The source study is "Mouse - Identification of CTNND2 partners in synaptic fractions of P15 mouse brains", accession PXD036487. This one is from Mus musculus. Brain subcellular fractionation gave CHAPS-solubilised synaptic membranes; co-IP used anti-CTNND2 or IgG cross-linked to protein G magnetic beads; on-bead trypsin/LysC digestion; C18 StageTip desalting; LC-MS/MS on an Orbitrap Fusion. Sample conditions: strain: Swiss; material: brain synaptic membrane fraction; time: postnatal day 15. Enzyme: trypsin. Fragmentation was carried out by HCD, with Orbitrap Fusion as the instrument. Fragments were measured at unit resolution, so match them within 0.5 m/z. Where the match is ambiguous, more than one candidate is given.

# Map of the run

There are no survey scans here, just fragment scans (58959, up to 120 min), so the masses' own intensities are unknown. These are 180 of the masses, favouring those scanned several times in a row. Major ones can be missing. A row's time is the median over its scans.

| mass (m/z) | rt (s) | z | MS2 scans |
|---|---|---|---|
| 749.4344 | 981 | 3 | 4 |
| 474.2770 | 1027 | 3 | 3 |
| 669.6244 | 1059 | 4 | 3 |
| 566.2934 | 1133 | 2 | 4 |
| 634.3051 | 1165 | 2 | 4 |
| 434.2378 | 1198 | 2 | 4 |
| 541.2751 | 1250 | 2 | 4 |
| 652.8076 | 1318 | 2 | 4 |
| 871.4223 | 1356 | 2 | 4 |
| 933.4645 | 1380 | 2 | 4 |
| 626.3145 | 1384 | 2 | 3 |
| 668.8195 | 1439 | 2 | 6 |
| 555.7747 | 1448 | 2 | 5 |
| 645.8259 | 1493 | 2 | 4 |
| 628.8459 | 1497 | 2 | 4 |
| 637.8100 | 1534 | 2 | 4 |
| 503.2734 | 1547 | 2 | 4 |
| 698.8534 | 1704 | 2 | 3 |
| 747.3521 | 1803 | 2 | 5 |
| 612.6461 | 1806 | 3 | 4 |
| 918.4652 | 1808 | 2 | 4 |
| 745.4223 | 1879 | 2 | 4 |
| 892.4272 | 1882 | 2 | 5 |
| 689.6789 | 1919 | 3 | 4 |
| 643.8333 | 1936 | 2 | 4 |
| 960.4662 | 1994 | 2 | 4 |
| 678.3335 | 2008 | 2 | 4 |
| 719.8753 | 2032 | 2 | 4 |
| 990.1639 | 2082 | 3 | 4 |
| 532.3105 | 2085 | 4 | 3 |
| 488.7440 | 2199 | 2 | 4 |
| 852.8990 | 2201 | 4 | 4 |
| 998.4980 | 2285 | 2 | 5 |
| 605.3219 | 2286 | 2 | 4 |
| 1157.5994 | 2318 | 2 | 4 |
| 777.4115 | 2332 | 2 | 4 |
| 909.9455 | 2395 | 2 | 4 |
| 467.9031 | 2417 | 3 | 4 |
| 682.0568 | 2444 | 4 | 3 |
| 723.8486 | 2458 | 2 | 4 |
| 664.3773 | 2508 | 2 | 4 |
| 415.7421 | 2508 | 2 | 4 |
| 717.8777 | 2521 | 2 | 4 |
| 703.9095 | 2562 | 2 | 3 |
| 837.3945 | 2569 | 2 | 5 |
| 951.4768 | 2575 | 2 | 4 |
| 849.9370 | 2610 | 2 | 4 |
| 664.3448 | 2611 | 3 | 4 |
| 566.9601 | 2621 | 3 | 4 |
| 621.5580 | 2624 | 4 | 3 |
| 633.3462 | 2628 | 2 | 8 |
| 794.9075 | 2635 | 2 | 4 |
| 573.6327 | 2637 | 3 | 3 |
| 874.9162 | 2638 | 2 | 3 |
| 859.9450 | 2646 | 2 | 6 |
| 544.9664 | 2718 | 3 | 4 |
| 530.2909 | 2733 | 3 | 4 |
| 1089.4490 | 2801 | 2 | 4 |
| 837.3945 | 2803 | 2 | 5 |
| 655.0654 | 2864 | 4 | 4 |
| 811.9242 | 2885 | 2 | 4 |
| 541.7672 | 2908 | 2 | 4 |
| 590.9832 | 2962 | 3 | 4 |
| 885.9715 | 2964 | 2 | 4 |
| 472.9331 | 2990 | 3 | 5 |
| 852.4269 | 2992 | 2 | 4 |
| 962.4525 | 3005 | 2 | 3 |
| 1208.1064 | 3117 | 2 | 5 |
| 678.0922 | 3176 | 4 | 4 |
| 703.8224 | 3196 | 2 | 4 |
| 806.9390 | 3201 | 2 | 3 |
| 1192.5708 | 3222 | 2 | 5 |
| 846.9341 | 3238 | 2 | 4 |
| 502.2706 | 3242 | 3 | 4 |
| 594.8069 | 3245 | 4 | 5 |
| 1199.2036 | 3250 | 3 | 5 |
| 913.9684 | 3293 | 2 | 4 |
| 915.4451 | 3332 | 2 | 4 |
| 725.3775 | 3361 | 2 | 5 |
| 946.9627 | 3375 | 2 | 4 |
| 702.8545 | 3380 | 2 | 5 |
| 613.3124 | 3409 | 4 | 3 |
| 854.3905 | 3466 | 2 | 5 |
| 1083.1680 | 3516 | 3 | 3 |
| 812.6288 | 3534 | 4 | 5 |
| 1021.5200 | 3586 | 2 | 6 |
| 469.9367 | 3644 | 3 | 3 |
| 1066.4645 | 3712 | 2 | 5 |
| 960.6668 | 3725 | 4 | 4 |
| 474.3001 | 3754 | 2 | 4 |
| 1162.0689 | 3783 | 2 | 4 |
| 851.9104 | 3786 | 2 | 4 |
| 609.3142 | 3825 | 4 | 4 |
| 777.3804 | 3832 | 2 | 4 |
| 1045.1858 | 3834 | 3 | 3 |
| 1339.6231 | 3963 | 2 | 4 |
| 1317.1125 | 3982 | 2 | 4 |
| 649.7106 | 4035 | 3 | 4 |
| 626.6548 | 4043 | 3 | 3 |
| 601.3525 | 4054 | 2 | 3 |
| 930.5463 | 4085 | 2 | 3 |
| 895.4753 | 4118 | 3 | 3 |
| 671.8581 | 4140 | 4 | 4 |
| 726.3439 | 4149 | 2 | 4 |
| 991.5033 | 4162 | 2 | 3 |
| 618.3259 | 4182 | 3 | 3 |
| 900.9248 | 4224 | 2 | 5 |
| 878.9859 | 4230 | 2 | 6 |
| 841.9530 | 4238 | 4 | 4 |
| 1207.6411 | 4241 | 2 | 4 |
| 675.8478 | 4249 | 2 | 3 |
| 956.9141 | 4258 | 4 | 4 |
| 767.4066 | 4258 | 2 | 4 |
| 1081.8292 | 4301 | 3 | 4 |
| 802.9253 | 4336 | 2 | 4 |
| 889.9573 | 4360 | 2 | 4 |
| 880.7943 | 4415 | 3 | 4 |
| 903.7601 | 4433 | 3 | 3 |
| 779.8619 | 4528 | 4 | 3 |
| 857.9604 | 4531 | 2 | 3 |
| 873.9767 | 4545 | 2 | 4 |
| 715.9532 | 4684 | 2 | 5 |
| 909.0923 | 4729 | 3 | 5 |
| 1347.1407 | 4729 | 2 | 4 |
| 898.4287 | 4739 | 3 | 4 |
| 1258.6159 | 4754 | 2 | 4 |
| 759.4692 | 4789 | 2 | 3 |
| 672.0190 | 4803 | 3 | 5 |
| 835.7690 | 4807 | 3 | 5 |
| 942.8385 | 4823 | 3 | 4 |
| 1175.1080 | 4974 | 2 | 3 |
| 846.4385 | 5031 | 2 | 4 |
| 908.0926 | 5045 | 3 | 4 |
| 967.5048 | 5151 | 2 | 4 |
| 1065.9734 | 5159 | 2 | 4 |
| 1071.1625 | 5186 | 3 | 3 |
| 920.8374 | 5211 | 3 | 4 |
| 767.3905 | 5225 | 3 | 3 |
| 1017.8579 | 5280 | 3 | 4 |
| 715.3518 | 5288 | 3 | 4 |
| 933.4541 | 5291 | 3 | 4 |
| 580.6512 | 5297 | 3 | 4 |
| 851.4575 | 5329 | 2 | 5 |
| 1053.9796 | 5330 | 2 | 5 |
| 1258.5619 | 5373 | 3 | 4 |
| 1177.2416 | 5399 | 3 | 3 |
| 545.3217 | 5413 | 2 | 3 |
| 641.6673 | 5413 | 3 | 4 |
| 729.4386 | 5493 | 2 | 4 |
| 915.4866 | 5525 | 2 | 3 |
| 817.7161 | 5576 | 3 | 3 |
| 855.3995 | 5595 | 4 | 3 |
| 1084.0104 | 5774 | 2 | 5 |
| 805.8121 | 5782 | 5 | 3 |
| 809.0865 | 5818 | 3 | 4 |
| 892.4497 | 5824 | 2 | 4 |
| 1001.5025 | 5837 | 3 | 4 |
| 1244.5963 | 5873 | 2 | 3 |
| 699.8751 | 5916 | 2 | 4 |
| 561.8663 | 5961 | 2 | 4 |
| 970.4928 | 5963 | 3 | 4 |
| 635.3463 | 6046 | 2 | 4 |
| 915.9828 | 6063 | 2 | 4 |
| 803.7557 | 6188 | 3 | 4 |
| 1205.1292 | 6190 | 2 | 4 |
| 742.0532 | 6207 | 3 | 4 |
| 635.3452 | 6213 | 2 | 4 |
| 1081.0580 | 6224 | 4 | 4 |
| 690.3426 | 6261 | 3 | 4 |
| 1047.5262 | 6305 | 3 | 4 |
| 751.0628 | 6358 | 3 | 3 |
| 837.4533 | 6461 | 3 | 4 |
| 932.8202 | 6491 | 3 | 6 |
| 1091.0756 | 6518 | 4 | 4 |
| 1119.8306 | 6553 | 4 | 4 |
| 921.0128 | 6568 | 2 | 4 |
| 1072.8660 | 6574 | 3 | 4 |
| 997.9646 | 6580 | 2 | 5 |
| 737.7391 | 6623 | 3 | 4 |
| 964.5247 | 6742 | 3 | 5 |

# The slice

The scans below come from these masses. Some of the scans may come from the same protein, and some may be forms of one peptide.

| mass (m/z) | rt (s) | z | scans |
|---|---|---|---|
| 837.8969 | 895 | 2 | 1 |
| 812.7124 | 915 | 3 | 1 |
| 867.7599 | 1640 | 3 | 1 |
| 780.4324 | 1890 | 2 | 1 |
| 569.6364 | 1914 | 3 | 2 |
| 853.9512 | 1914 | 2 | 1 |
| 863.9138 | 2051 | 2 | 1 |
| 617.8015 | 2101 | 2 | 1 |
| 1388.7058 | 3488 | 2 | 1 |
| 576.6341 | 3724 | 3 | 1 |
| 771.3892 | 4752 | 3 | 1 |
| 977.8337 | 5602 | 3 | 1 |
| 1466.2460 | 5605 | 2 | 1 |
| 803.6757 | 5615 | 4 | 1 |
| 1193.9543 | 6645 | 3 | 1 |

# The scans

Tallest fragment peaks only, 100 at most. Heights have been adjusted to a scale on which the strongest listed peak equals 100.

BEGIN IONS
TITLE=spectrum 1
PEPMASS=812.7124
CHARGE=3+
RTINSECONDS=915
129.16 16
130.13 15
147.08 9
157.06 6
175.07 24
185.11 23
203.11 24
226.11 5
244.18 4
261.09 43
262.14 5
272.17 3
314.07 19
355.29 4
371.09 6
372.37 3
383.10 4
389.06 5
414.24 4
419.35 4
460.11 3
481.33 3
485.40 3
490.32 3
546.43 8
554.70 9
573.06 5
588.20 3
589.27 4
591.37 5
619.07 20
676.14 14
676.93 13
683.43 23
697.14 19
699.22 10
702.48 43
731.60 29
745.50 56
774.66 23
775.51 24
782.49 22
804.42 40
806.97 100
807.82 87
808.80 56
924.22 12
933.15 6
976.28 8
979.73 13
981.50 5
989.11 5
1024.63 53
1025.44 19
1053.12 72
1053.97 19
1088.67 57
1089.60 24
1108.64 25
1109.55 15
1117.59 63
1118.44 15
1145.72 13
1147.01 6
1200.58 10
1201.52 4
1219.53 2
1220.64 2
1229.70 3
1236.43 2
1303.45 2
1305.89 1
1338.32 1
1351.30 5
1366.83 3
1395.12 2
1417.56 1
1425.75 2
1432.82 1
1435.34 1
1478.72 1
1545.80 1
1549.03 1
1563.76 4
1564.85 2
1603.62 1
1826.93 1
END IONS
Hits: {"TTEGPSATKPDDKEQSKEMN[Deamidated]NK": 0.85, "TTEGPSATKPDDKEQSKEMNN[Deamidated]K": 0.10}
Positional isomers that this scan does not fully resolve.
Marked peaks, assuming the first:
precursor-H2O+++ 806.97
y19++ 1053.12
y20++ 1117.59
b20++ 1088.67
b8 or y20+++ 745.50
y18++ 1024.63
y2 261.09
y19+++ 702.48
y9 1108.64
b2 203.11
a2 175.07
b2-H2O 185.11
y18+++ 683.43
y13++ 782.49
y10++ 619.07
b3-H2O 314.07
y1-H2O 129.16
y9 isotope 1109.55
y11++ 676.14
y8 979.73
b21++ 1145.72
b12 1200.58
y1 147.08
y9++ 554.70
y17++ 976.28
b4-H2O 371.09
b4 389.06
y13 1563.76
y2-NH3 244.18
b12 isotope 1201.52
y10-NH3 1219.53
y13 isotope 1564.85

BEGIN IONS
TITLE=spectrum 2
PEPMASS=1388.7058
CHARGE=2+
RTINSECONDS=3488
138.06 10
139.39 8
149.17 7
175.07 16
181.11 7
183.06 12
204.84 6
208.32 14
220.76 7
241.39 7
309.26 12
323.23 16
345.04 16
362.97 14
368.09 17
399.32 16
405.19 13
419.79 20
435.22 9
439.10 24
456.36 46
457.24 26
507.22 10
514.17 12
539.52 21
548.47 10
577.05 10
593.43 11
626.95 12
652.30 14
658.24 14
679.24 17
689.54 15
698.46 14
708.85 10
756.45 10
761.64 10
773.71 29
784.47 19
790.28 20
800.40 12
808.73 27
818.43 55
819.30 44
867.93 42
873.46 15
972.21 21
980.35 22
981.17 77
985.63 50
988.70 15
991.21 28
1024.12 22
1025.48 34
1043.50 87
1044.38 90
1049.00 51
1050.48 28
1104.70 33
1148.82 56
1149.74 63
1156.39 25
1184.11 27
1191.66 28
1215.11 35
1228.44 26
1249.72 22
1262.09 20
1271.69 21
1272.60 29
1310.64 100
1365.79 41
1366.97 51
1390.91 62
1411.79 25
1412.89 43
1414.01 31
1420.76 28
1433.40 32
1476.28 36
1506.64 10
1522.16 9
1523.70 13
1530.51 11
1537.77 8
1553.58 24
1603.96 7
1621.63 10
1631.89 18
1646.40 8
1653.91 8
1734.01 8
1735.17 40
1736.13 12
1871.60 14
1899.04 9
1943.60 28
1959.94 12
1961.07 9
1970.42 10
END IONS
Hits: {"YSEATEHPGAPPQPPAPLQPALAPPSR": 0.90}
Marked peaks:
b10 1043.50
b7 818.43
y21++ 1049.00
y4 456.36
y17++ 867.93
b13 1365.79
b10-H2O 1025.48
y8 808.73
y14 1411.79
y20++ 980.35
a7 790.28
y1 175.07
y13++ 658.24
b7-H2O 800.40
y17 1734.01

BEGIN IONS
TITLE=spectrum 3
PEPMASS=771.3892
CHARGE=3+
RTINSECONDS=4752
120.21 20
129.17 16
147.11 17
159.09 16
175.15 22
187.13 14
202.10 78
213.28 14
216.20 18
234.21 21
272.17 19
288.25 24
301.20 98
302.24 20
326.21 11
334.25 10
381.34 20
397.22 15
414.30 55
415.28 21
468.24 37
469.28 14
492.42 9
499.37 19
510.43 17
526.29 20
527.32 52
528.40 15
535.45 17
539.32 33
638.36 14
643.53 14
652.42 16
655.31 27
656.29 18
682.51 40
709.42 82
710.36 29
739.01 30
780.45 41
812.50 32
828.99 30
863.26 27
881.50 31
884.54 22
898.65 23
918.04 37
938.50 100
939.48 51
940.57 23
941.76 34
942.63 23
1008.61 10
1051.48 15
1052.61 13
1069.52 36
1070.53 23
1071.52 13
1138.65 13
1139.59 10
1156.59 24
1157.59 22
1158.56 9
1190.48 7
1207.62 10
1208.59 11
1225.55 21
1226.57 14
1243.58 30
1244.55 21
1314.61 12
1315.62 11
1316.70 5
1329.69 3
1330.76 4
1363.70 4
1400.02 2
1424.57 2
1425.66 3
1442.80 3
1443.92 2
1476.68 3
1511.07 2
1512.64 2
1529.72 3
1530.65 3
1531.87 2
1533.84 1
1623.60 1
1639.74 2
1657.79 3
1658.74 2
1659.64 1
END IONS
Hits: {"SNVLLQGASQASSMGTAGLASFSK": 0.99}
Marked peaks:
y10 938.50
b3 301.20
y7 709.42
b2 202.10
b4 414.30
b5 527.32
y10 isotope 939.48
y8 780.45
y4 468.24
y11 1069.52
y5 539.32
y9 881.50
y13 1243.58
y7 isotope 710.36
b6 655.31
y12 or b12 1156.59
y11 isotope 1070.53
y19-H2O++ 884.54
b4 isotope 415.28
y13 isotope 1244.55
y13-H2O or b13-H2O 1225.55
y2 234.21
imm F 120.21
y3 381.34
a5 499.37
y2-H2O 216.20
y1 147.11
y11++ or b11++ 535.45
y1-H2O 129.17
y6 652.42
b5 isotope 528.40
b11-H2O or y11-H2O 1051.48
b4-NH3 397.22
b6-NH3 638.36
y4 isotope 469.28
y14 1314.61
y14 isotope 1315.62
y18 1657.79
y15-NH3 1425.66
y15 1442.80
y16 1529.72
y16 isotope 1530.65
y16-NH3 1512.64
y15 isotope 1443.92
y18 isotope 1658.74

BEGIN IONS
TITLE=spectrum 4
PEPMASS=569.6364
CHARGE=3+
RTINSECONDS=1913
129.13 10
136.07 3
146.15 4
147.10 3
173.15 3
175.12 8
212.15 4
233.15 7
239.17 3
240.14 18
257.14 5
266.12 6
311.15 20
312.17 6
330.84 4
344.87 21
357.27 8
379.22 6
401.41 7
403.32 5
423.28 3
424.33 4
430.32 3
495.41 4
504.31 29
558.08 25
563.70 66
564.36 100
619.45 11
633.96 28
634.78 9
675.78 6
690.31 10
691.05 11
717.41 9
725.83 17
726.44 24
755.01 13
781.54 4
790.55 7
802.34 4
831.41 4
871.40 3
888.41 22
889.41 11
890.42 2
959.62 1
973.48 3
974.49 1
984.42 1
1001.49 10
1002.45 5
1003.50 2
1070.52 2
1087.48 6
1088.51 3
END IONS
Hits: {"QQALGAHLGNNVTVER": 0.99}
Marked peaks:
precursor-H2O+++ 563.70
y4 504.31
y12++ 633.96
y8 888.41
b7-H2O++ 344.87
b3-NH3 311.15
b2-NH3 240.14
y14++ 725.83
y8 isotope 889.41
y9 1001.49
b2++ 129.13
y13++ 690.31
y6 717.41
y1 175.12
b8-H2O++ 401.41
b11-NH3 1087.48
y9 isotope 1002.45
y3 403.32
b2 257.14
y7 831.41
b11-NH3 isotope 1088.51
b2-H2O 239.17
b4-H2O 423.28
b10-NH3 973.48
y8-NH3 871.40
b10-NH3 isotope 974.49

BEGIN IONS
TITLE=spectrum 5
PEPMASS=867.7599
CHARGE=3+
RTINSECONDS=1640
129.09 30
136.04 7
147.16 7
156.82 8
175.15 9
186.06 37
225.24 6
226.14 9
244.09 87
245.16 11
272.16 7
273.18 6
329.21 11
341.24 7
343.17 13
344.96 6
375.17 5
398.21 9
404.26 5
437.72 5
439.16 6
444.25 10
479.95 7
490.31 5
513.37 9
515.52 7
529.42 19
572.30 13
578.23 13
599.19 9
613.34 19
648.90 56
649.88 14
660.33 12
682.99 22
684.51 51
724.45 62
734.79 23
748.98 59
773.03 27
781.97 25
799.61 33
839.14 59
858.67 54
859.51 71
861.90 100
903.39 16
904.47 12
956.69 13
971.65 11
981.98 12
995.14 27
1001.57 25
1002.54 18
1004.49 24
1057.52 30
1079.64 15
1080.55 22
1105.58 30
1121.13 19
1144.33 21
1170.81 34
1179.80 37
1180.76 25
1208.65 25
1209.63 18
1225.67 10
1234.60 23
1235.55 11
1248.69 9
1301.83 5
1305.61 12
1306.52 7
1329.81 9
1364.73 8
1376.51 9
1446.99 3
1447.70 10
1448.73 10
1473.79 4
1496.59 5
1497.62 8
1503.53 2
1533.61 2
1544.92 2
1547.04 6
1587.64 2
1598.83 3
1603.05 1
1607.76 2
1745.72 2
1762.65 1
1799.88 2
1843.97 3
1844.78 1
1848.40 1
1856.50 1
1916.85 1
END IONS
Hits: {"GKEEAVDRTAPAAAETTNESETVPK": 0.99}
Marked peaks:
precursor-H2O+++ 861.90
y2 244.09
y14++ 724.45
b15++ 748.98
b13++ 648.90
y17++ 858.67
b14++ 684.51
b2 186.06
b23++ 1179.80
b23-H2O++ 1170.81
b16++ 799.61
b10 1057.52
y10 1105.58
y1-H2O 129.09
y15++ 773.03
y23++ 1208.65
y9 1004.49
y11 1234.60
y22++ 1144.33
b10++ 529.42
b12++ 613.34
b22-H2O++ 1121.13
y8 903.39
y21++ or b21++ 1079.64
y3 343.17
y6 660.33
y8 isotope 904.47
y12 1305.61
b19++ 971.65
y11 isotope 1235.55
b12 1225.67
y14 1447.70
y4 or b4 444.25
y14 isotope 1448.73
y2-H2O 226.14
y13 1376.51
y1 147.16
y12 isotope 1306.52
b15 1496.59
y16-NH3 1598.83
y15 1544.92

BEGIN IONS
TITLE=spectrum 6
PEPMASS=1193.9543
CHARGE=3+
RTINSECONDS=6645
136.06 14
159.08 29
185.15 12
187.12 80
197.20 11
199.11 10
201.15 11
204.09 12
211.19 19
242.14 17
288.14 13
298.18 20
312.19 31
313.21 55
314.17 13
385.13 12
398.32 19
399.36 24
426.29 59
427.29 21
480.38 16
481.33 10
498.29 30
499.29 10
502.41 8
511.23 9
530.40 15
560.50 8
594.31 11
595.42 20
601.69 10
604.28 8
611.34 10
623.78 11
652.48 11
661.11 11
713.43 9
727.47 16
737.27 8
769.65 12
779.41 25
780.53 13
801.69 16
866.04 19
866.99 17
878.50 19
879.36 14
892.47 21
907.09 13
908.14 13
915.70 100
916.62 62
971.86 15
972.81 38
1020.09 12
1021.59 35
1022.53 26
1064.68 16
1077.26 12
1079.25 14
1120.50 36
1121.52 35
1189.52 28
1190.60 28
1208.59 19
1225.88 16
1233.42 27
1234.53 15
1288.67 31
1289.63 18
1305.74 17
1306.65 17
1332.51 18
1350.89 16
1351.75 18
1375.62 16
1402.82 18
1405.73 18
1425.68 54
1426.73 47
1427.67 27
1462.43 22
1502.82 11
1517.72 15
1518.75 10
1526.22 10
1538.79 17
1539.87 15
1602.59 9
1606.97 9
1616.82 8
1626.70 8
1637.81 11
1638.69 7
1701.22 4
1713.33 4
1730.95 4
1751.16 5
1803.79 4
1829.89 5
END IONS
Hits: {"LQALPAGQVFNSSTGMQVLVIPSQDDHVLEVSVT": 0.90}
Marked peaks:
b18++ 915.70
b4 426.29
b3 313.21
y13 1425.68
y13 isotope 1426.73
b20++ 1021.59
b8 779.41
b4 isotope 427.29
a4 398.32
b9 878.50
b12-H2O 1208.59
b17++ 866.04
y25++ 1351.75
y14 1538.79
b2 242.14
y14 isotope 1539.87
y3-H2O 288.14
b8 isotope 780.53
b6 594.31
y15 1637.81
y2-H2O 201.15
y13++ 713.43
y15 isotope 1638.69
y16 1751.16
b18 1829.89

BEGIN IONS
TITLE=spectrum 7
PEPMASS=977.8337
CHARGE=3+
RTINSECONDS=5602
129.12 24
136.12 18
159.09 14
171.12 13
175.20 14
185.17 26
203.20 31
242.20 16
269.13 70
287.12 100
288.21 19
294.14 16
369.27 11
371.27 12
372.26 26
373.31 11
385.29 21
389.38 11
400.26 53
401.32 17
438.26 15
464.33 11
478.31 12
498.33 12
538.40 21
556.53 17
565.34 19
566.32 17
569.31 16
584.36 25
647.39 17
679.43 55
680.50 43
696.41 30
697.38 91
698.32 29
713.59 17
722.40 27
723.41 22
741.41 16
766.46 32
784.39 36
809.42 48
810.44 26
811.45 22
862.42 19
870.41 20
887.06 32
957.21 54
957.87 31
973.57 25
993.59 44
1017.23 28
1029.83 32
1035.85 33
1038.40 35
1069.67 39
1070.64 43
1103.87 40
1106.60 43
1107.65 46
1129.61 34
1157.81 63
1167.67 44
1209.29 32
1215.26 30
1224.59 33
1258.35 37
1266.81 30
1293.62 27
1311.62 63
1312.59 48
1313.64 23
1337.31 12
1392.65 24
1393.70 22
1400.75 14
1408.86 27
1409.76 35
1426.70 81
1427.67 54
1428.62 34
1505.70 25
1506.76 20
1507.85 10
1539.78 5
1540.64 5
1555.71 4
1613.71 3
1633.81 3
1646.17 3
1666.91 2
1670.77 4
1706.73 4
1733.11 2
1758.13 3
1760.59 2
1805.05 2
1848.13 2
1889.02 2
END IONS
Hits: {"GTQLPTVSPSPPVMIPTVPHTEYIEGSP": 0.99}
Marked peaks:
b3 287.12
b7 697.38
y13 1426.70
b3-H2O 269.13
y12-H2O 1311.62
y13 isotope 1427.67
b4 400.26
y12-H2O isotope 1312.59
y22++ 1167.67
b21++ 1069.67
b8 784.39
y10 1129.61
y2 203.20
y24++ 1266.81
b7 isotope 698.32
y19-H2O++ 1017.23
b27++ 1408.86
a4 372.26
y2-H2O 185.17
y18-H2O++ 973.57
b15 1505.70
b14 1392.65
b14 isotope 1393.70
b15 isotope 1506.76
y10++ 565.34
imm Y 136.12
b4 isotope 401.32
y6-H2O 647.39
y3-H2O 242.20
b2 159.09
y14 isotope 1540.64
y14 1539.78
y15 1670.77

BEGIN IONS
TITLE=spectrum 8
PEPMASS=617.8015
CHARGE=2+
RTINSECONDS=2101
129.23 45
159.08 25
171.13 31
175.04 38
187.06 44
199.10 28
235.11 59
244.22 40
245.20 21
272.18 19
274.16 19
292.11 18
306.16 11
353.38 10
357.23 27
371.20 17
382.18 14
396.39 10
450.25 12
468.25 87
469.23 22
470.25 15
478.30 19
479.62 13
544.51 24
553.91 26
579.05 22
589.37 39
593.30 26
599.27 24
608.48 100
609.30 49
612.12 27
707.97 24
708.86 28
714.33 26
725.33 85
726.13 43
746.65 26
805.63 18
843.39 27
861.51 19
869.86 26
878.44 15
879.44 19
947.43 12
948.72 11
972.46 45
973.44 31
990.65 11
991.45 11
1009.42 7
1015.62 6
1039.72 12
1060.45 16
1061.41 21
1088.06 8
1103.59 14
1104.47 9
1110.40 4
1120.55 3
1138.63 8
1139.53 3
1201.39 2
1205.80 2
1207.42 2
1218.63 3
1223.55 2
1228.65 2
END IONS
Hits: unknown

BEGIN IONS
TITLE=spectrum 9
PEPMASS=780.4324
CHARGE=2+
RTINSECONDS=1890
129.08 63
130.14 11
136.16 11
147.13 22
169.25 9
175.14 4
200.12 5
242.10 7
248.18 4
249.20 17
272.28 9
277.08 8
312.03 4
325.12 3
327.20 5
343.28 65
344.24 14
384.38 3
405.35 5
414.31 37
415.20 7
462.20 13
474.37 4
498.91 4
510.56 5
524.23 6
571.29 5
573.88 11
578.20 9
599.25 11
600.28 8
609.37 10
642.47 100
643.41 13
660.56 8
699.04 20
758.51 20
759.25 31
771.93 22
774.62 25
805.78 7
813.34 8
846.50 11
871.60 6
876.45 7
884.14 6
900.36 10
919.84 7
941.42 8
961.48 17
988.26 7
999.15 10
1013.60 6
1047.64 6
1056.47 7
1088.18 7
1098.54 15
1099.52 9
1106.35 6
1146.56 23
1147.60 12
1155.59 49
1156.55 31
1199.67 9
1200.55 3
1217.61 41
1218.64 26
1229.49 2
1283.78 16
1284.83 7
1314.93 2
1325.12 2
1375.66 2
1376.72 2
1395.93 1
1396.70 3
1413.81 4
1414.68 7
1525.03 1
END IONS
Hits: {"YLKGHDSVFVAPVK": 0.99}
Marked peaks:
y12++ or y6-H2O 642.47
y3 343.28
y1-H2O 129.08
y11 1155.59
b11 1217.61
y4 414.31
y11 isotope 1156.55
y7 759.25
b11 isotope 1218.64
b10 1146.56
y1 147.13
y13++ 699.04
y9 961.48
a2 249.20
y12 1283.78
y10 1098.54
b4 462.20
b10 isotope 1147.60
b5 599.25
b10++ 573.88
y8 846.50
b11++ 609.37
b8 900.36
b11-H2O 1199.67
y11++ 578.20
y10 isotope 1099.52
b2 277.08
y6 660.56
y4 isotope 415.20
y12 isotope 1284.83
b9 1047.64
b9++ 524.23
a5 571.29
b3 405.35
b13 1413.81
y3-H2O 325.12

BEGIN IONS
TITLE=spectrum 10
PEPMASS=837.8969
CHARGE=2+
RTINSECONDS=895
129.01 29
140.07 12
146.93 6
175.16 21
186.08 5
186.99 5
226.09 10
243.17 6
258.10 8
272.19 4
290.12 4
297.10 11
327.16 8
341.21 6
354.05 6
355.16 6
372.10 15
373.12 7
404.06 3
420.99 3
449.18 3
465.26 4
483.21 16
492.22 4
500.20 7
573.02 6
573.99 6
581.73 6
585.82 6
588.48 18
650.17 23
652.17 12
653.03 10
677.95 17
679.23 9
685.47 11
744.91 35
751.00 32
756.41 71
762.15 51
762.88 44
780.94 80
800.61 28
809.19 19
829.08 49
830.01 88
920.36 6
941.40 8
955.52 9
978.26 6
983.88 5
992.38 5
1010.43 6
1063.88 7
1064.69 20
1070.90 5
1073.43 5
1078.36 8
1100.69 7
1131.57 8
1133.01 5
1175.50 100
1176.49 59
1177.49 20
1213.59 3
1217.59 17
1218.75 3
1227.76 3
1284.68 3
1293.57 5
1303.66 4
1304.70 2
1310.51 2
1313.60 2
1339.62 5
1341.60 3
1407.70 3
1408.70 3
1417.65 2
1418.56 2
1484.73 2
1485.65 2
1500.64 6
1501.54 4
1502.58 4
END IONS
Hits: {"GEANKPSAADNKAMDR": 0.99}
Marked peaks:
y11 1175.50
y11 isotope 1176.49
precursor-H2O++ 829.08
y14++ 744.91
b15++ 751.00
y15-H2O++ 800.61
y1 175.16
b9-NH3 or y15++ 809.19
y11++ 588.48
b5-NH3 483.21
b4 372.10
y12++ 652.17
b3 258.10
b10 941.40
y10 1078.36
b5 500.20
b4-H2O 354.05
y8 920.36
b15 1500.64
y12 1303.66
b15 isotope 1501.54
y2-H2O 272.19
y4 492.22
y2 290.12
y3-NH3 404.06
y3 420.99
y12 isotope 1304.70
y13 1417.65
y13 isotope 1418.56

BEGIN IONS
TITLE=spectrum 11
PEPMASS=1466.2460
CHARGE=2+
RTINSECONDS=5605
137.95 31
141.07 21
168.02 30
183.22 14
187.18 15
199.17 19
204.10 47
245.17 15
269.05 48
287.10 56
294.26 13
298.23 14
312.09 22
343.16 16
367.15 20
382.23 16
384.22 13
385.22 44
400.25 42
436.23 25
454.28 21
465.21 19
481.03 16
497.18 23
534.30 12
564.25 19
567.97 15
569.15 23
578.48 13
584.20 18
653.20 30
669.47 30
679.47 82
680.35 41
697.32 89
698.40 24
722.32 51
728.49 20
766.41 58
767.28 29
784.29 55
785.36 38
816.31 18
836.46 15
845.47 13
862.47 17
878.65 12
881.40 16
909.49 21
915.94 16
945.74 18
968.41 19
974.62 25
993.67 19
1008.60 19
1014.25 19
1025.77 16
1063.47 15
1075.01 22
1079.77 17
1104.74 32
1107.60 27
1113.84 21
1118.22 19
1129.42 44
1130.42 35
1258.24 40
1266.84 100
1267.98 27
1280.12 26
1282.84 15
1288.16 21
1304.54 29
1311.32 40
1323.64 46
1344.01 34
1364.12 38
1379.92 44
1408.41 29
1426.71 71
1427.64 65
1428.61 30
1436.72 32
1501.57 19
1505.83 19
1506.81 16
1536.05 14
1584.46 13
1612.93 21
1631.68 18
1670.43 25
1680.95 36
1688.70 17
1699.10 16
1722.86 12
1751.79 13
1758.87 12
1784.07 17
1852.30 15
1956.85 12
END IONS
Same neutral mass as scan 7, in a different charge state and at about the same time. Shared peaks include that scan's b3, b4, b7, b8, b15, y10, y13 and y24++.
Hits: {"GTQLPTVSPSPPVMIPTVPHTEYIEGSP": 0.90}
Marked peaks:
y24++ 1266.84
b7 697.32
b7-H2O 679.47
y13 1426.71
y13 isotope 1427.64
b8-H2O 766.41
b3 287.10
b8 784.29
b3-H2O 269.05
y25++ 1323.64
y10 1129.42
b4 400.25
b7-H2O isotope 680.35
y10 isotope 1130.42
a7 669.47
b7 isotope 698.40
b5 497.18
b2-H2O 141.07
y21++ 1118.22
b15 1505.83
b10 968.41
b9 881.40
b15 isotope 1506.81
b4-H2O 382.23
y16-H2O 1751.79

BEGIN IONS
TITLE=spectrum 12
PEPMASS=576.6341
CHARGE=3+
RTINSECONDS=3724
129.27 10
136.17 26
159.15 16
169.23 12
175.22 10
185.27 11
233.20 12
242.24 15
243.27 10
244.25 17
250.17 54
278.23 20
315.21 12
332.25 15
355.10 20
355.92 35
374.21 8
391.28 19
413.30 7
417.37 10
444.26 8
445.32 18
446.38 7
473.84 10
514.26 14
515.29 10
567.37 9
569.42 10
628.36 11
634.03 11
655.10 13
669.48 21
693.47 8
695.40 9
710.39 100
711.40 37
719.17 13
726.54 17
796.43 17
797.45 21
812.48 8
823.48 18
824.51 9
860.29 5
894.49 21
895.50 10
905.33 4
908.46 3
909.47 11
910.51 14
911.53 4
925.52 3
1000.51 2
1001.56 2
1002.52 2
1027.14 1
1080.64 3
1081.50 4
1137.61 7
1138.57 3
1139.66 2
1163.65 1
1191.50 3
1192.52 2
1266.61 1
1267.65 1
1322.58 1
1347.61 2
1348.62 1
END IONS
Hits: {"NYLAEGWALPVTHTR": 0.99}
Marked peaks:
y6 710.39
a2 250.17
y6 isotope 711.40
y6++ 355.92
imm Y 136.17
y8 894.49
y12++ 669.48
b2 278.23
b3 391.28
y7 823.48
imm W 159.15
y4 514.26
y11++ 634.03
y10++ 569.42
y8 isotope 895.50
y1 175.22
y7 isotope 824.51
b3-NH3 374.21
y3 413.30
y10 1137.61
b8 905.33
y9 1080.64
y10 isotope 1138.57
y11 1266.61

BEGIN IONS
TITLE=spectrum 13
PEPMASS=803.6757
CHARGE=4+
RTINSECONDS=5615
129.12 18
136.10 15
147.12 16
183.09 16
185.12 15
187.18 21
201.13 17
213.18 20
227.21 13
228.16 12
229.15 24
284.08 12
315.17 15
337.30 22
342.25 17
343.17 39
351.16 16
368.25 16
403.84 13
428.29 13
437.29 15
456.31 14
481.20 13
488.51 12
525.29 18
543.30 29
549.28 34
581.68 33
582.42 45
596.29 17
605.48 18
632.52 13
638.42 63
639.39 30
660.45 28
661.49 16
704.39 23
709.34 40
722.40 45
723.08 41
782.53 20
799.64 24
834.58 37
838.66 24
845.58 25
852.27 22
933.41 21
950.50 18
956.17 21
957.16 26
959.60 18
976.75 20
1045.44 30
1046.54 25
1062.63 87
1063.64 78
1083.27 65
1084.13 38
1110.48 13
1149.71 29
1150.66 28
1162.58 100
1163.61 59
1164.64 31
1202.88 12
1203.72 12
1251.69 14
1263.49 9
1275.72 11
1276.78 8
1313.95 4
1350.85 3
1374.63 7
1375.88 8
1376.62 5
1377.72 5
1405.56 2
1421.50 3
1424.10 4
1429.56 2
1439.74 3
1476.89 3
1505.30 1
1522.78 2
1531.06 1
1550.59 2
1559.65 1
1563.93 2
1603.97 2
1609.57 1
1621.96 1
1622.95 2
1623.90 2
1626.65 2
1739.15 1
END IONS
Hits: {"IDLPAGAAPPAAPDAGSDFTVIPTFVTENKVK isolated at M+2": 0.90}
Marked peaks:
y10 1162.58
y20++ 1083.27
b7 or y11++ 638.42
y10 isotope 1163.61
y20+++ 722.40
b8 709.34
y24+++ 834.58
b6-H2O 549.28
y10++ 581.68
b12 1045.44
y29+++ 957.16
b12 isotope 1046.54
b2 or y2-NH3 229.15
y1-H2O 129.12
a2 201.13
b3 342.25
y1 147.12
b9++ 403.84
y23++ 1202.88
y4 488.51
y11 1275.72
y11 isotope 1276.78
y12 1374.63
y26-NH3++ 1313.95
y27++ 1350.85
y14 1622.95

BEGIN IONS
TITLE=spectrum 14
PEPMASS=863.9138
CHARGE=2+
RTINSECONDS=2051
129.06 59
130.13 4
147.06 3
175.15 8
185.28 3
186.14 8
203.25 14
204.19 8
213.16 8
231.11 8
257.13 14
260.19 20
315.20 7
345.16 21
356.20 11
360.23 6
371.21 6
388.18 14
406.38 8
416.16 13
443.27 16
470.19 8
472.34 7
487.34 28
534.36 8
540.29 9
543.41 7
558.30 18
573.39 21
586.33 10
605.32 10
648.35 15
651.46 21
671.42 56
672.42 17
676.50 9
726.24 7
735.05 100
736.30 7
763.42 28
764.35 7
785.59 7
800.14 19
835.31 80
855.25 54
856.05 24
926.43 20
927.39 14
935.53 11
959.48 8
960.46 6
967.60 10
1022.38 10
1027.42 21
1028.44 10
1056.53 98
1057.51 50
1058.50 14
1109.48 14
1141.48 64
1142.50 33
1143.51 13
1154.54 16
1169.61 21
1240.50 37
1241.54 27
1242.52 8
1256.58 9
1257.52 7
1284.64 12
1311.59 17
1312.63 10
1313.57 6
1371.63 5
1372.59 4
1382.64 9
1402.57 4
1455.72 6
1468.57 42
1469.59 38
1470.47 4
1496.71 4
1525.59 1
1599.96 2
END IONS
Hits: {"MVNAAVNTYSAAQSGSR": 0.99}
Marked peaks:
y11 1141.48
precursor-H2O++ 855.25
y12 1240.50
y11 isotope 1142.50
b5 487.34
y8 763.42
y12 isotope 1241.54
b3 345.16
y10 1027.42
y9 926.43
a6 558.30
y13 1311.59
a2 203.25
y9 isotope 927.39
a4 or y4-H2O 388.18
b4 416.16
b6 586.33
y6 605.32
y10 isotope 1028.44
y13 isotope 1312.63
y7 676.50
y14 1382.64
b5-NH3 470.19
y5 534.36
b2 231.11
b2-H2O 213.16
y4 406.38
y1 175.15
y8 isotope 764.35
y15 1496.71

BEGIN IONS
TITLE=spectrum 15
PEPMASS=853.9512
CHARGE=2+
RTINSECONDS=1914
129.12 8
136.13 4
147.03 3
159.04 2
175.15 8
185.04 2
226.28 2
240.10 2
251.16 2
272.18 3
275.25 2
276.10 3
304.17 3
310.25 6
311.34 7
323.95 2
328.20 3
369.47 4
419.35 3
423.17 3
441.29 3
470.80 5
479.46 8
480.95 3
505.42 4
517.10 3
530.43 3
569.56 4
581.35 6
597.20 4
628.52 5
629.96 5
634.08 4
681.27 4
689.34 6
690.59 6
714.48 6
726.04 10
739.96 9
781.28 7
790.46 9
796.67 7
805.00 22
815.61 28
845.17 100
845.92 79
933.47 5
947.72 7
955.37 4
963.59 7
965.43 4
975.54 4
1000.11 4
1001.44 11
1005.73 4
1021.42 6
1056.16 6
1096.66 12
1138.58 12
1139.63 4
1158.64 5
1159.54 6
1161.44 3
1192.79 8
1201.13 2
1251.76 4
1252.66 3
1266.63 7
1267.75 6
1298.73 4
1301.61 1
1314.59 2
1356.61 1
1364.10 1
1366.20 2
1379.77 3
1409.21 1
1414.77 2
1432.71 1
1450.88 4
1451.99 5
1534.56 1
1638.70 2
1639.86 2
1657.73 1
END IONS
Same neutral mass as scan 4, at another charge and at about the same time. The peaks in common include scan 4's y1, y9, y13++ and y14++.
Hits: {"QQALGAHLGNNVTVER": 0.90}
Marked peaks:
precursor-H2O++ 845.17
y10 1138.58
y9 1001.44
y14++ 726.04
y11-NH3 1192.79
y1 175.15
y12 1266.63
y13++ 690.59
b3-H2O 310.25
y12 isotope 1267.75
b7-NH3 689.34
y10 isotope 1139.63
y14 1450.88
y2 304.17
y13 1379.77
b3 328.20
b4-H2O 423.17
b4 441.29
b2-NH3 240.10
y14-H2O 1432.71

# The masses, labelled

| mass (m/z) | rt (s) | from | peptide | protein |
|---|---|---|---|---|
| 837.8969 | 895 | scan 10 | GEANKPSAADNKAMDR | Map6 |
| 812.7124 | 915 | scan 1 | TTEGPSATKPDDKEQSKEMN[Deamidated]NK (site uncertain) | Map6 |
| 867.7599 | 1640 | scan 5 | GKEEAVDRTAPAAAETTNESETVPK | Ccp110 |
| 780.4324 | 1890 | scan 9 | YLKGHDSVFVAPVK | Map6 |
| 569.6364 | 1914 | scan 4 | QQALGAHLGNNVTVER | Ccp110 |
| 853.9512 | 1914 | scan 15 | QQALGAHLGNNVTVER | Ccp110 |
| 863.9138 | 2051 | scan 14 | MVNAAVNTYSAAQSGSR | Nyap2 |
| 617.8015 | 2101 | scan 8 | not assigned | - |
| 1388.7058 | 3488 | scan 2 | YSEATEHPGAPPQPPAPLQPALAPPSR | Map6 |
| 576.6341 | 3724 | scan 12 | NYLAEGWALPVTHTR | Trappc10 |
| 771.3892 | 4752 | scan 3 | SNVLLQGASQASSMGTAGLASFSK | Ccp110 |
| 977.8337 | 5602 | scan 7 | GTQLPTVSPSPPVMIPTVPHTEYIEGSP | Map6 |
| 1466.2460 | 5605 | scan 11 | GTQLPTVSPSPPVMIPTVPHTEYIEGSP | Map6 |
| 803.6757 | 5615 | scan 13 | IDLPAGAAPPAAPDAGSDFTVIPTFVTENKVK isolated at M+2 | Ccp110 |
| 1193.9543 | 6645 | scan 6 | LQALPAGQVFNSSTGMQVLVIPSQDDHVLEVSVT | Trappc10 |

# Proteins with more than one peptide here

- Scans 1, 2, 7, 9, 10 and 11: 5 peptides of Microtubule-associated protein 6 (Map6, Q7TSJ2). These scans cover residues 33-59, 471-486, 541-562, 783-796 and 879-906 of its 906 residues.
- Scans 3, 4, 5, 13 and 15: 4 peptides of Centriolar coiled-coil protein of 110 kDa (Ccp110, Q7TSH4). These scans cover residues 298-353, 401-425 and 460-475 of its 1004 residues.
- Scans 6 and 12: 2 peptides of Trafficking protein particle complex subunit 10 (Trappc10, Q3TLI0). These scans cover residues 508-522 and 1225-1258 of its 1258 residues.